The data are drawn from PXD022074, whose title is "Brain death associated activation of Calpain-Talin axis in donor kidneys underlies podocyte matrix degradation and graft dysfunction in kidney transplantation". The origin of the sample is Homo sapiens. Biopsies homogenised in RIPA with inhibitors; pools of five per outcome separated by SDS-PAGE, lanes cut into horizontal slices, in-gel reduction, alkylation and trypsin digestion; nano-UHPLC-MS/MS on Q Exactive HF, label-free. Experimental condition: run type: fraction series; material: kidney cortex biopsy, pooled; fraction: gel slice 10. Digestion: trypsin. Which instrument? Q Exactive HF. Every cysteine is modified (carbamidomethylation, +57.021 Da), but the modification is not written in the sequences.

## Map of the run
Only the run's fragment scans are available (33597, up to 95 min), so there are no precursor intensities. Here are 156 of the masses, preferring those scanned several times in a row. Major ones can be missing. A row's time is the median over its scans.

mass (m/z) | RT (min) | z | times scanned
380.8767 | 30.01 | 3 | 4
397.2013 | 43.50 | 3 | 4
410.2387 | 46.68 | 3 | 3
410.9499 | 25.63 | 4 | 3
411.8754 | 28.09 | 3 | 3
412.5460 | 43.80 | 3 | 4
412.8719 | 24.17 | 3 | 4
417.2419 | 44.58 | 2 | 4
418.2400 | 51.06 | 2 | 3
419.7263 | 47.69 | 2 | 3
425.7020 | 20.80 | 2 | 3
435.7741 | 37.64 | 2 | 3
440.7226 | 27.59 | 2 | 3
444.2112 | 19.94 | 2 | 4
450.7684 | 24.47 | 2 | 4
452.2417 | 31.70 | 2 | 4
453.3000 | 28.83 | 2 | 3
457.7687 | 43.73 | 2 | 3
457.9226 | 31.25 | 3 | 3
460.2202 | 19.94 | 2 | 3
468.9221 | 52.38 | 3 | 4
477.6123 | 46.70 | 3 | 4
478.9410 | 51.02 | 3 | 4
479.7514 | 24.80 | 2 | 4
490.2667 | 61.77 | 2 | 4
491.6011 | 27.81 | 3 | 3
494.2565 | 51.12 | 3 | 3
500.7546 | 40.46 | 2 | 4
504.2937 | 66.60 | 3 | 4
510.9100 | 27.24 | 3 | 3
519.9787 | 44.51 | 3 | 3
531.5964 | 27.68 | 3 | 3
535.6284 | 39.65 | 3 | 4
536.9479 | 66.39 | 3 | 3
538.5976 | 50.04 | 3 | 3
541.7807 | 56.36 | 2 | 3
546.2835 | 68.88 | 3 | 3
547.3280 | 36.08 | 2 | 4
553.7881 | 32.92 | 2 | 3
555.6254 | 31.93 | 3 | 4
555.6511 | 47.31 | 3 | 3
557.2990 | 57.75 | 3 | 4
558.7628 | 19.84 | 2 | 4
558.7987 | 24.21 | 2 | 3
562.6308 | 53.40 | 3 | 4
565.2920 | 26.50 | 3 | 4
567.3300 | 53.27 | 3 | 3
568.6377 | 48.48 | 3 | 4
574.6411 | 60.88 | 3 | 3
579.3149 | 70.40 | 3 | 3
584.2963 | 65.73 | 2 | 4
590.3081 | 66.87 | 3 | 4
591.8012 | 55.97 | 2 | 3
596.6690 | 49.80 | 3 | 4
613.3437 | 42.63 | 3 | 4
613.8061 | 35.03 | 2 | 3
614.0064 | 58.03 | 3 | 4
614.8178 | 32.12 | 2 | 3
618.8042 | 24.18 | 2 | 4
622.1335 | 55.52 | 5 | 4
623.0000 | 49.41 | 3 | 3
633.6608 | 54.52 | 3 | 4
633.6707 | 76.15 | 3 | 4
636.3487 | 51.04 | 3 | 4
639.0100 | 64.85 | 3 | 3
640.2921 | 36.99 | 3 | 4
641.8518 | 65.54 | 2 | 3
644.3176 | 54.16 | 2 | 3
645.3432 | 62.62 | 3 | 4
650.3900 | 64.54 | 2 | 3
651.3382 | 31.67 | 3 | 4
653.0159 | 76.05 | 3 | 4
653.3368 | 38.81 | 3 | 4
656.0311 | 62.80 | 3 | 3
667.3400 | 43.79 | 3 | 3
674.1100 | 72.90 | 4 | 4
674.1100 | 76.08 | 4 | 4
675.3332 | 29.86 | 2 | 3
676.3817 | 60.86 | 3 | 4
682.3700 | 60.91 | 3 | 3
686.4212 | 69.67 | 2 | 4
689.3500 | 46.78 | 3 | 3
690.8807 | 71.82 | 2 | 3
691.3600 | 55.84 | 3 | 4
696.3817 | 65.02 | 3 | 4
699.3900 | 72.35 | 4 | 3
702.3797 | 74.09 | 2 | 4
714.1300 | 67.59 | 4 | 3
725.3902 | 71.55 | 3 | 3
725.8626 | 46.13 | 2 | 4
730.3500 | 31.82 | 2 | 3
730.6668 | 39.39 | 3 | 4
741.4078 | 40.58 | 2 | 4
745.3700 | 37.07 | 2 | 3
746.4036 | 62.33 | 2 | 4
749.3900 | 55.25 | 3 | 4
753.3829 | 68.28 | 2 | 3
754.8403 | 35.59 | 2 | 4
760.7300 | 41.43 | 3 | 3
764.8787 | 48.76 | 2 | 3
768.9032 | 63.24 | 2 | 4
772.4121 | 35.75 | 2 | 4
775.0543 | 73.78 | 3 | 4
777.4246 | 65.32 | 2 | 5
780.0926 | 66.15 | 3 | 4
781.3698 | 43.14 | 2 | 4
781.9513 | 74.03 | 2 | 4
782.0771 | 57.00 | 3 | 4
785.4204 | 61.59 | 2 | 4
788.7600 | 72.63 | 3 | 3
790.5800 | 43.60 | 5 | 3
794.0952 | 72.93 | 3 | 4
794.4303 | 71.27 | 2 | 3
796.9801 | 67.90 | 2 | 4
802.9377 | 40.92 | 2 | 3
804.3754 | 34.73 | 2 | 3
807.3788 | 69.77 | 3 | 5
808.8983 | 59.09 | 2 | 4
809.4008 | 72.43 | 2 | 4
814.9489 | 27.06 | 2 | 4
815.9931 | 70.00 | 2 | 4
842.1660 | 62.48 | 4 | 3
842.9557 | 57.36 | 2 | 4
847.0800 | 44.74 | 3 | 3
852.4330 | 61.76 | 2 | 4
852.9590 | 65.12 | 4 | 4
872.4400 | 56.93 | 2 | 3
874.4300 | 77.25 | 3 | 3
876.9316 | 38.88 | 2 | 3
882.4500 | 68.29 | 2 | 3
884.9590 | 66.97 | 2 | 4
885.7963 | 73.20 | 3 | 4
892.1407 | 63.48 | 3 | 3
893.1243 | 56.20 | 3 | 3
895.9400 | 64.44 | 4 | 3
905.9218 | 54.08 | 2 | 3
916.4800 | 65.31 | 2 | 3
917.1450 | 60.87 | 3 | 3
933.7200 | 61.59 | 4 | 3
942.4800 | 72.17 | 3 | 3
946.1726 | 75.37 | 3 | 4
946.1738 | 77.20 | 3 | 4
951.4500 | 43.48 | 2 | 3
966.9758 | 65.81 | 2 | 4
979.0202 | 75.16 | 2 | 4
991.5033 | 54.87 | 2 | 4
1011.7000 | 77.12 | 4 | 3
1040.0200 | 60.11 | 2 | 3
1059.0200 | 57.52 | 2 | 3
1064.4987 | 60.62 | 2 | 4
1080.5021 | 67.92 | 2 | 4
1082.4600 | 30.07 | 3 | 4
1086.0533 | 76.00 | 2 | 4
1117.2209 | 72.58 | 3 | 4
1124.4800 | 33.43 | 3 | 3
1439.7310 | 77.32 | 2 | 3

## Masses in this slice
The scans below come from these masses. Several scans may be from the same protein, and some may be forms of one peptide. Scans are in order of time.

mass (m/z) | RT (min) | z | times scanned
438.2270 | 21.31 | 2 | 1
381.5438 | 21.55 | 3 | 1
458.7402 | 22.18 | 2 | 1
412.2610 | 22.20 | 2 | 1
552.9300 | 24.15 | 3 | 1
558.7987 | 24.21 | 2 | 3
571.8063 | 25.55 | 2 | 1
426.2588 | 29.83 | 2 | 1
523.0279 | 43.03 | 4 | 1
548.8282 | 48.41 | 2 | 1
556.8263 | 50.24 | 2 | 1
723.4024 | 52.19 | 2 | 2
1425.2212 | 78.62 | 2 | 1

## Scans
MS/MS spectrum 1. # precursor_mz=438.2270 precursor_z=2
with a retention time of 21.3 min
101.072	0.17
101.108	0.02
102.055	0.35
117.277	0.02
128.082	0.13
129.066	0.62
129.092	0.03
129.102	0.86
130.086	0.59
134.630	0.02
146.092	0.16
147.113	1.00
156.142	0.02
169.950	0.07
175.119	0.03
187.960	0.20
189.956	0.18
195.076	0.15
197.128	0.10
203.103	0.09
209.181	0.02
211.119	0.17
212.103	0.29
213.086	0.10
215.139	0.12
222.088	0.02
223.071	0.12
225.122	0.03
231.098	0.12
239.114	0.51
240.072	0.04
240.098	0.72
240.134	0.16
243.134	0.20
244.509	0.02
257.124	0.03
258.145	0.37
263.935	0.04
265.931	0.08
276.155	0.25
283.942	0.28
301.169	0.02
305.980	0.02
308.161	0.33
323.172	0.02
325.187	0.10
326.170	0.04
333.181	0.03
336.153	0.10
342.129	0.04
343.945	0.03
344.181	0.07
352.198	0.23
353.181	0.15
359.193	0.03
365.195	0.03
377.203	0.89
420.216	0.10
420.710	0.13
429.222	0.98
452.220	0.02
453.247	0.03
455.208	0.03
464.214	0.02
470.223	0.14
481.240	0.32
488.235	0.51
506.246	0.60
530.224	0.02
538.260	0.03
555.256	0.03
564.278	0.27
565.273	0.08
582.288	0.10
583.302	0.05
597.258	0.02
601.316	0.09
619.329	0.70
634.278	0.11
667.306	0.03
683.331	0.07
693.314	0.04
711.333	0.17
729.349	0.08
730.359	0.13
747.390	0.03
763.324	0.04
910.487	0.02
Assignments:
mz,ion
147.113,y1
276.155,y2
377.203,y3
506.246,y4
619.329,y5
747.390,y6
257.124,b2
129.102,y1-H2O
130.086,y1-NH3
258.145,y2-H2O
359.193,y3-H2O
488.235,y4-H2O
601.316,y5-H2O
730.359,y6-NH3
365.195,y6-H2O 2+
239.114,b2-H2O
240.098,b2-NH3
352.198,b3-H2O
353.181,b3-NH3
481.240,b4-H2O
582.288,b5-H2O
711.333,b6-H2O
101.072,a1
429.222,prec-H2O 2+
203.103,internal ET-CO
213.086,internal ET-H2O
215.139,internal LE-CO
225.122,internal LE-H2O
231.098,internal ET
243.134,internal LE
326.170,internal LET-H2O
344.181,internal LET
101.108,Imm-K
102.055,Imm-E
Peptide call: QQLETEK
Confidence: 0.99

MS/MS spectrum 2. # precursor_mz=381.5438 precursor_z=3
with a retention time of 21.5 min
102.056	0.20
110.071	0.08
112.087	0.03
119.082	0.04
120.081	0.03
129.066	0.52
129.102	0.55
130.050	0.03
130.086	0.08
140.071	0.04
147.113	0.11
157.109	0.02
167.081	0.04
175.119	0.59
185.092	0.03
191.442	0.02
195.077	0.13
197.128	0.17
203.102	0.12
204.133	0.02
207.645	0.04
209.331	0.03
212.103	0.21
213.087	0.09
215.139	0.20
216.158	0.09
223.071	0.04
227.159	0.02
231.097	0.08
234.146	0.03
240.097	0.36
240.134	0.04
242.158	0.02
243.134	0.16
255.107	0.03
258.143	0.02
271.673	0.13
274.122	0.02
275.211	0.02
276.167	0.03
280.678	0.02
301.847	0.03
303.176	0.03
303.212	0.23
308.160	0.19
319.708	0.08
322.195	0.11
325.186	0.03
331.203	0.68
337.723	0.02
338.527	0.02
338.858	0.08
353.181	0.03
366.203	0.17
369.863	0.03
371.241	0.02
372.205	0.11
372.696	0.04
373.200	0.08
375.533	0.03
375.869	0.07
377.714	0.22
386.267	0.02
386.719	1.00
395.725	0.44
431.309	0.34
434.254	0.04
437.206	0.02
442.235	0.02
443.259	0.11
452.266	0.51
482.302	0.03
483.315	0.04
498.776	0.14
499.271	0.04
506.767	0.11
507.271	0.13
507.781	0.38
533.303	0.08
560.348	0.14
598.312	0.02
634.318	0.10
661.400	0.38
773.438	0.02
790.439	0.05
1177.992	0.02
Assignments:
mz,ion
175.119,y1
303.212,y2
431.309,y3
216.158,y3 2+
560.348,y4
280.678,y4 2+
661.400,y5
331.203,y5 2+
790.439,y6
395.725,y6 2+
452.266,y7 2+
301.847,y7 3+
240.097,b2
353.181,b3
157.109,y1-H2O
207.645,y3-NH3 2+
271.673,y4-H2O 2+
322.195,y5-H2O 2+
386.719,y6-H2O 2+
443.259,y7-H2O 2+
507.781,y8-NH3 2+
223.071,b2-NH3
212.103,a2
325.186,a3
375.869,prec-NH3 3+
203.102,internal ET-CO
213.087,internal ET-H2O
215.139,internal LE-CO
231.097,internal ET
240.134,internal EK-H2O
243.134,internal LE
258.143,internal EK
102.056,Imm-E
112.087,Imm-R-NH3
Peptide call: [Gln->pyro-Glu]-QQLETEKKR
Confidence: 0.99

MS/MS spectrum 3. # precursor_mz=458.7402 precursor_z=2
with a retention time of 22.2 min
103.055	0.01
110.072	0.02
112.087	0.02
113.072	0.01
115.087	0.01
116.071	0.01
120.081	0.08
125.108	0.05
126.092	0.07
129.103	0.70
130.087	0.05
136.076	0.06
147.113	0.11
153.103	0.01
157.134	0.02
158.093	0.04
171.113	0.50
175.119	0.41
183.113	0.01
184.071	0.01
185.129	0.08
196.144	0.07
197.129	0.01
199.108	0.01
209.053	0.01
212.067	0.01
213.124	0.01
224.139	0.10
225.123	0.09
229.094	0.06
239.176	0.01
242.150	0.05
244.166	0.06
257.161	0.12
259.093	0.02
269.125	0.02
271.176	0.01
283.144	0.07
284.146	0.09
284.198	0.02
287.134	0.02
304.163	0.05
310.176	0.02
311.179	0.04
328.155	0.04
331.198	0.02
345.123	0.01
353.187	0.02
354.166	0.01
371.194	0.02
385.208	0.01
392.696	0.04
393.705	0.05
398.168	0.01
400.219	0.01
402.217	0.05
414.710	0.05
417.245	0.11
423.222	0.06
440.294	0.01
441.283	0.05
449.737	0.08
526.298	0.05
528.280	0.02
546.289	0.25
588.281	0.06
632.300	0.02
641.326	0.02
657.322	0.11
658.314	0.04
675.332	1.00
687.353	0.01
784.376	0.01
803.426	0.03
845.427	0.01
Assignments:
mz,ion
175.119,y1
304.163,y2
417.245,y3
546.289,y4
675.332,y5
803.426,y6
402.217,y6 2+
242.150,b2
371.194,b3
158.093,y1-NH3
287.134,y2-NH3
400.219,y3-NH3
528.280,y4-H2O
657.322,y5-H2O
393.705,y6-NH3 2+
224.139,b2-H2O
225.123,b2-NH3
354.166,b3-NH3
449.737,prec-H2O 2+
259.093,internal EE
112.087,Imm-R-NH3
Peptide call: [Acetyl]-AKEELER
Confidence: 0.90

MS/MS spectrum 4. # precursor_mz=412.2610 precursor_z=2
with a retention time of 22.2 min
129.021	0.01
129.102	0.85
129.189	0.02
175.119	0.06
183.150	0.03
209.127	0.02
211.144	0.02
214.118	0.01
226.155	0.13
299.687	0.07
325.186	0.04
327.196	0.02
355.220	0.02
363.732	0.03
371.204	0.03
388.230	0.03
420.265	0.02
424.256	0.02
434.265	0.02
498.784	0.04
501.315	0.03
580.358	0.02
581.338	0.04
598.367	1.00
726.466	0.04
Assignments:
mz,ion
175.119,y1
388.230,y3
501.315,y4
598.367,y5
299.687,y5 2+
726.466,y6
363.732,y6 2+
226.155,b2
371.204,y3-NH3
581.338,y5-NH3
355.220,y6-NH3 2+
209.127,b2-NH3
183.150,internal PI-CO
211.144,internal PI
214.118,internal NV
325.186,internal PIN
424.256,internal PINV
Peptide call: PKPINVR
Confidence: 0.99

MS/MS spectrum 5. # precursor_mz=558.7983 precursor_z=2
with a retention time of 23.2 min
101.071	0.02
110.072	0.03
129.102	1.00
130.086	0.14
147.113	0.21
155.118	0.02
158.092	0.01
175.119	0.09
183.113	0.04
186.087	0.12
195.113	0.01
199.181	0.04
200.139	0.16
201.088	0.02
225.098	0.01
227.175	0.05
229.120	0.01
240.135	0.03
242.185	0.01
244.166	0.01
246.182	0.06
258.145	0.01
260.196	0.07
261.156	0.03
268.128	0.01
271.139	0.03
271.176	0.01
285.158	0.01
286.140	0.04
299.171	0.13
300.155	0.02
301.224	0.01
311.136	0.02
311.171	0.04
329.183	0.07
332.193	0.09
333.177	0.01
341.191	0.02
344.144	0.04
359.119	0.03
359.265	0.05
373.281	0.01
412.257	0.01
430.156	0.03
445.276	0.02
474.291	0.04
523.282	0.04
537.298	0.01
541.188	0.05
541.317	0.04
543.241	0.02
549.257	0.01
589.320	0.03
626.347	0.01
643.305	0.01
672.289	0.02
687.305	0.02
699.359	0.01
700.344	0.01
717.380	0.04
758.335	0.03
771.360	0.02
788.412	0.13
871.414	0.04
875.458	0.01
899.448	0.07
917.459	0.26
Assignments:
mz,ion
147.113,y1
246.182,y2
359.265,y3
474.291,y4
589.320,y5
717.380,y6
788.412,y7
917.459,y8
523.282,y9 2+
200.139,b2
329.183,b3
643.305,b6
758.335,b7
871.414,b8
129.102,y1-H2O
130.086,y1-NH3
700.344,y6-NH3
899.448,y8-H2O
183.113,b2-NH3
311.171,b3-H2O
344.144,internal DDL
359.119,internal QDD
430.156,internal AQDD
101.071,Imm-Q
Peptide call: AKEAQDDLVK
Confidence: 0.99

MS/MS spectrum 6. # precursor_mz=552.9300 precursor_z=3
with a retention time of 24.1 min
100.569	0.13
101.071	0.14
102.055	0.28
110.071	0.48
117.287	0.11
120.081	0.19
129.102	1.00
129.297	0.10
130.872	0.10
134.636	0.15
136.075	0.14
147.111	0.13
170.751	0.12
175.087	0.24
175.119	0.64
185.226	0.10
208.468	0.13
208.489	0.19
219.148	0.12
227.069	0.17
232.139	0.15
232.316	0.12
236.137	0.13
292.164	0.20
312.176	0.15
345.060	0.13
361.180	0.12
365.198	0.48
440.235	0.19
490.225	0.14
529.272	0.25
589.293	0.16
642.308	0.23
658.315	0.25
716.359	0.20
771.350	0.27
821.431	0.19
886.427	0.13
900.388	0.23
Assignments:
mz,ion
175.119,y1
312.176,y2
440.235,y3
642.308,y4
771.350,y5
900.388,y6
529.272,b4
658.315,b5
886.427,b7
101.071,Imm-Q
102.055,Imm-E
110.071,Imm-H
Peptide call: RKEDEVEEW[Oxidation]QHR
Confidence: 0.90

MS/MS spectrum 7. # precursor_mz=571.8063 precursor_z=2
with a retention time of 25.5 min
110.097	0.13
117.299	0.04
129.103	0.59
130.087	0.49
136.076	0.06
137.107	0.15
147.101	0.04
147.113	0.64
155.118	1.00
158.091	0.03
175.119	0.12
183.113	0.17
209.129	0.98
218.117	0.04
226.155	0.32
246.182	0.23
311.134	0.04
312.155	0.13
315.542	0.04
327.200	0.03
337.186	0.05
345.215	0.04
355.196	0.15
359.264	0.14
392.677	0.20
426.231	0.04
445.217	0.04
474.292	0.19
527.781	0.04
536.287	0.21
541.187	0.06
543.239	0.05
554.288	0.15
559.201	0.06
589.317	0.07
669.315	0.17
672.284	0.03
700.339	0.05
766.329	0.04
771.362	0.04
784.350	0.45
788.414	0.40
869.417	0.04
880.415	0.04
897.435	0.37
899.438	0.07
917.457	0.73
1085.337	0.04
Relative to scan 5, the neutral mass is about 26.02 Da heavier. The peaks in common include scan 5's y1, y2, y3, y4, y5, y7 and y8. Shifted by that mass: that scan's b2 to 226.155, b3 to 355.196, b6 to 669.315, b7 to 784.350, b8 to 897.435.
Assignments:
mz,ion
147.113,y1
246.182,y2
359.264,y3
474.292,y4
589.317,y5
788.414,y7
917.457,y8
226.155,b2
355.196,b3
426.231,b4
554.288,b5
669.315,b6
784.350,b7
392.677,b7 2+
897.435,b8
129.103,y1-H2O
130.087,y1-NH3
700.339,y6-NH3
899.438,y8-H2O
209.129,b2-NH3
337.186,b3-H2O
536.287,b5-H2O
766.329,b7-H2O
880.415,b8-NH3
327.200,a3
Peptide call: [Delta:H(2)C(2)]-AKEAQDDLVK
Confidence: 0.90

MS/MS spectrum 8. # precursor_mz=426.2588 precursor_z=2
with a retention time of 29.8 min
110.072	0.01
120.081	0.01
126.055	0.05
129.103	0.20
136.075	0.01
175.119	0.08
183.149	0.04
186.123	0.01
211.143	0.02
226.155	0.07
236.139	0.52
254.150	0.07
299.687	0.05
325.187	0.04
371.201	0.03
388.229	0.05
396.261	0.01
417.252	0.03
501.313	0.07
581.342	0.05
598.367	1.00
Compared with scan 4, the neutral mass is about 28.00 Da heavier. Recurring here: scan 4's y1, y3, y4, y5 and y5 2+. Shifted by that mass: that scan's b2 to 254.150.
Assignments:
mz,ion
175.119,y1
388.229,y3
501.313,y4
598.367,y5
299.687,y5 2+
126.055,b1
254.150,b2
371.201,y3-NH3
581.342,y5-NH3
236.139,b2-H2O
226.155,a2
417.252,prec-H2O 2+
183.149,internal PI-CO
211.143,internal PI
325.187,internal PIN
Peptide call: [Formyl]-PKPINVR
Confidence: 0.85

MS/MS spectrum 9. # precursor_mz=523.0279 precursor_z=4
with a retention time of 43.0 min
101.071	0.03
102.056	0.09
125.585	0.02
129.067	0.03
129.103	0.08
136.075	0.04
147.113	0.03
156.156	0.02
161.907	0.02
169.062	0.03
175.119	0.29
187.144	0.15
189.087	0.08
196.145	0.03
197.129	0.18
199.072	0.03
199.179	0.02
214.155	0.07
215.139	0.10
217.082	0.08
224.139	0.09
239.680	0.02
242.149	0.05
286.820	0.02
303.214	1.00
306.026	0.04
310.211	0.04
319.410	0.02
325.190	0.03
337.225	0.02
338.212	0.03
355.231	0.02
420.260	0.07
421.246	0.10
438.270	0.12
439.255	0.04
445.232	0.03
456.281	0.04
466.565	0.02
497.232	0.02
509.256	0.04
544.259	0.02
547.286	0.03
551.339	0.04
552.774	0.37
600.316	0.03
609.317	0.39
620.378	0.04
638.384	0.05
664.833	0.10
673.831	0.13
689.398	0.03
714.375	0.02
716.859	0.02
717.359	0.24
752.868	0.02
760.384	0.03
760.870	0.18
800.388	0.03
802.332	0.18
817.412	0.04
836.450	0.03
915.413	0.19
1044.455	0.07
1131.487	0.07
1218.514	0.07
Assignments:
mz,ion
175.119,y1
303.214,y2
547.286,y4
445.232,y7 2+
509.256,y8 2+
552.774,y9 2+
609.317,y10 2+
673.831,y11 2+
717.359,y12 2+
760.870,y13 2+
817.412,y14 2+
242.149,b2
355.231,b3
456.281,b4
800.388,y6-H2O
544.259,y9-NH3 2+
600.316,y10-H2O 2+
664.833,y11-H2O 2+
224.139,b2-H2O
337.225,b3-H2O
338.212,b3-NH3
438.270,b4-H2O
439.255,b4-NH3
638.384,b6-H2O
101.071,a1
214.155,a2
187.144,internal LT-CO
189.087,internal SE-CO
197.129,internal LT-H2O
199.072,internal SE-H2O
215.139,internal LT
217.082,internal SE
102.056,Imm-E
Peptide call: QLLTLSSELSQARDEN[Deamidated]KR
Confidence: 0.99

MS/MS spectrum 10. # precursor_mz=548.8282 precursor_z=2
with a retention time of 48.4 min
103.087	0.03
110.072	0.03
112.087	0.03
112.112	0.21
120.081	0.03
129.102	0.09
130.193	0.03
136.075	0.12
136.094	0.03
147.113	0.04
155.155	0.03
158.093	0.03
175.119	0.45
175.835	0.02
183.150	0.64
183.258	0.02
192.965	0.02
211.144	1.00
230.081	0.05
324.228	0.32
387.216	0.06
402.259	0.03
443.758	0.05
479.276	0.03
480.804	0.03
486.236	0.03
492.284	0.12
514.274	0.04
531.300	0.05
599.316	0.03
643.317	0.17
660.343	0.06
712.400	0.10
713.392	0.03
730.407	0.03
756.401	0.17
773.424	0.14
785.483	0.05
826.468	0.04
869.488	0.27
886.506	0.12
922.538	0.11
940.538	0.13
Assignments:
mz,ion
175.119,y1
402.259,y3
531.300,y4
660.343,y5
773.424,y6
387.216,y6 2+
886.506,y7
443.758,y7 2+
479.276,y8 2+
211.144,b2
324.228,b3
922.538,b8
158.093,y1-NH3
514.274,y4-NH3
643.317,y5-NH3
756.401,y6-NH3
869.488,y7-NH3
112.112,a1
183.150,a2
112.087,Imm-R-NH3
Peptide call: [Delta:H(2)C(2)]-IALLEEARR
Confidence: 0.85

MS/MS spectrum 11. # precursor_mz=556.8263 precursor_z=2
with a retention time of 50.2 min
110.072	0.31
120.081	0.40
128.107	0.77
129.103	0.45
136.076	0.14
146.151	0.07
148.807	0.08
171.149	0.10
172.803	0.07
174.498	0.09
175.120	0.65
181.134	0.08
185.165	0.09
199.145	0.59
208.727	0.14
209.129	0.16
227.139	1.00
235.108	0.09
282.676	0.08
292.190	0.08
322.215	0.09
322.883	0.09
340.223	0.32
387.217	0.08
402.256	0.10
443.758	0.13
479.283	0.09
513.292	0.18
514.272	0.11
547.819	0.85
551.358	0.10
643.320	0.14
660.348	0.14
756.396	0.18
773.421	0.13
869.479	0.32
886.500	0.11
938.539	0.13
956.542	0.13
Compared with scan 10, this peptide measures about 16.00 Da heavier. The peaks in common include scan 10's y1, y3, y5, y6, y6 2+, y7, y7 2+ and y8 2+. Shifted by that mass: that scan's b2 to 227.139, b3 to 340.223, b8 to 938.539.
Assignments:
mz,ion
175.120,y1
402.256,y3
660.348,y5
773.421,y6
387.217,y6 2+
886.500,y7
443.758,y7 2+
479.283,y8 2+
227.139,b2
340.223,b3
938.539,b8
513.292,y4-H2O
514.272,y4-NH3
643.320,y5-NH3
756.396,y6-NH3
869.479,y7-NH3
209.129,b2-H2O
322.215,b3-H2O
128.107,a1
199.145,a2
547.819,prec-H2O 2+
Peptide call: [Acetyl]-IALLEEARR
Confidence: 0.85

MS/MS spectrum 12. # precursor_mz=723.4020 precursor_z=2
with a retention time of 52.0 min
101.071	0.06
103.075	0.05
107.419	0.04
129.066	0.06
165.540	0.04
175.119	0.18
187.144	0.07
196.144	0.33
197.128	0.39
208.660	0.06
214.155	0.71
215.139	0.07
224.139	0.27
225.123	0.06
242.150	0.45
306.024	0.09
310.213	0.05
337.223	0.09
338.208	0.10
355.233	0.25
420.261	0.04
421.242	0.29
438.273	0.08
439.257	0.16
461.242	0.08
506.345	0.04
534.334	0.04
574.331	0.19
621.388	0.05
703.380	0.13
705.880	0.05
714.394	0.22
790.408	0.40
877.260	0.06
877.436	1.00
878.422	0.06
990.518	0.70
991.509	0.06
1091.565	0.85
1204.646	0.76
Relative to scan 9, the neutral mass is about 643.29 Da lighter. Shared peaks include that scan's b2, b3 and y1.
Assignments:
mz,ion
175.119,y1
461.242,y4
574.331,y5
703.380,y6
790.408,y7
877.436,y8
990.518,y9
1091.565,y10
1204.646,y11
242.150,b2
355.233,b3
224.139,b2-H2O
225.123,b2-NH3
337.223,b3-H2O
338.208,b3-NH3
438.273,b4-H2O
439.257,b4-NH3
101.071,a1
214.155,a2
714.394,prec-H2O 2+
187.144,internal LT-CO
197.128,internal LT-H2O
215.139,internal LT
Peptide call: QLLTLSSELSQAR
Confidence: 0.99

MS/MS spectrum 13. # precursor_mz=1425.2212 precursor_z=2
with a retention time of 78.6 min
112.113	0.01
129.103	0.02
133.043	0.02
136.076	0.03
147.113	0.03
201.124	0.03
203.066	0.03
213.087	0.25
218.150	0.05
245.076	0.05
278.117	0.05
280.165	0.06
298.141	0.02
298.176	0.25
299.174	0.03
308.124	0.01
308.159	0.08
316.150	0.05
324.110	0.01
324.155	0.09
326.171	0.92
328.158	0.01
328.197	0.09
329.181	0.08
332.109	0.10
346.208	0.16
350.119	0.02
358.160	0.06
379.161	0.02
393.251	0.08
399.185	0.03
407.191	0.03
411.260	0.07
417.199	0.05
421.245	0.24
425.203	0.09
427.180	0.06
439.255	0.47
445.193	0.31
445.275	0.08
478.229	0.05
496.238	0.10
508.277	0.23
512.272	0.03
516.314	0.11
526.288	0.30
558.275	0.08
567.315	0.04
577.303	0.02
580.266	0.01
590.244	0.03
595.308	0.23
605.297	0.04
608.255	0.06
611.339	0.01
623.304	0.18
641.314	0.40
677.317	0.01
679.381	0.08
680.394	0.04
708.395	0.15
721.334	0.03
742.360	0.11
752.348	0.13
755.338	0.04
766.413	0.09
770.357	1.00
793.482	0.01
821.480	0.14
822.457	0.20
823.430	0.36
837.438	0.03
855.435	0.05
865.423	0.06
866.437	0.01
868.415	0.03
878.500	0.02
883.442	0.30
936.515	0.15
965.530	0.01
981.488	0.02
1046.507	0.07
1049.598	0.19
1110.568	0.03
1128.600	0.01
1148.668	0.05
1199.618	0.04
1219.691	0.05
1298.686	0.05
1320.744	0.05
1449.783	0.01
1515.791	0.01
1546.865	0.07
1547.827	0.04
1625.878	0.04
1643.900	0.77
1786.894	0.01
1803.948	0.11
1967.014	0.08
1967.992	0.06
Assignments:
mz,ion
147.113,y1
218.150,y2
346.208,y3
445.275,y4
516.314,y5
679.381,y6
766.413,y7
823.430,y8
936.515,y9
1049.598,y10
1148.668,y11
1320.744,y13
1449.783,y14
1643.900,y16
822.457,y16 2+
213.087,b2
326.171,b3
439.255,b4
526.288,b5
641.314,b6
770.357,b7
883.442,b8
1046.507,b9
129.103,y1-H2O
201.124,y2-NH3
328.197,y3-H2O
329.181,y3-NH3
1625.878,y16-H2O
1786.894,y17-NH3
308.159,b3-H2O
421.245,b4-H2O
508.277,b5-H2O
623.304,b6-H2O
752.348,b7-H2O
865.423,b8-H2O
298.176,a3
411.260,a4
742.360,a7
203.066,internal SD
245.076,internal DE
298.141,internal LSD-H2O
299.174,internal AVQ
308.124,internal GSY
316.150,internal LSD
324.155,internal PPE
332.109,internal SDE
358.160,internal DEI
379.161,internal GSYA
399.185,internal PETA
425.203,internal PPET
445.193,internal LSDE
496.238,internal PPETA
595.308,internal PPETAV
611.339,internal PETAVL
133.043,Imm-C(cam)
136.076,Imm-Y
Peptide call: [Delta:H(2)C(2)]-EGILSDEIYCPPETAVLLGSYAVQAK
Confidence: 0.90

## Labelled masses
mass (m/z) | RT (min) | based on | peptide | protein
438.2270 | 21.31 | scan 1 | QQLETEK | EZR
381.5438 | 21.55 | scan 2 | [Gln->pyro-Glu]-QQLETEKKR | EZR
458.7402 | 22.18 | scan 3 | [Acetyl]-AKEELER | EZR (or a close relative)
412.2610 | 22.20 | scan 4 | PKPINVR | EZR (or a close relative)
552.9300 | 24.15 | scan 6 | RKEDEVEEW[Oxidation]QHR | EZR
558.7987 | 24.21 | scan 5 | AKEAQDDLVK | EZR
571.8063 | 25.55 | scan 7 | [Delta:H(2)C(2)]-AKEAQDDLVK | EZR
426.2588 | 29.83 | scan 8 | [Formyl]-PKPINVR | EZR (or a close relative)
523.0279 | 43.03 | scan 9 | QLLTLSSELSQARDEN[Deamidated]KR | EZR
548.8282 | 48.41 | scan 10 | [Delta:H(2)C(2)]-IALLEEARR | EZR
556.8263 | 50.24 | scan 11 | [Acetyl]-IALLEEARR | EZR
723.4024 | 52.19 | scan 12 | QLLTLSSELSQAR | EZR
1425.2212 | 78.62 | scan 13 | [Delta:H(2)C(2)]-EGILSDEIYCPPETAVLLGSYAVQAK | EZR

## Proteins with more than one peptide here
- Scans 1, 2, 3, 4, 5, 6, 7, 8, 9, 10, 11, 12 and 13: 10 peptides of Ezrin (EZR, P15311). These scans cover residues 2-8, 108-133, 321-329, 399-405, 428-458 and 530-547 of its 586 residues. 2 of the peptides could also come from a close relative.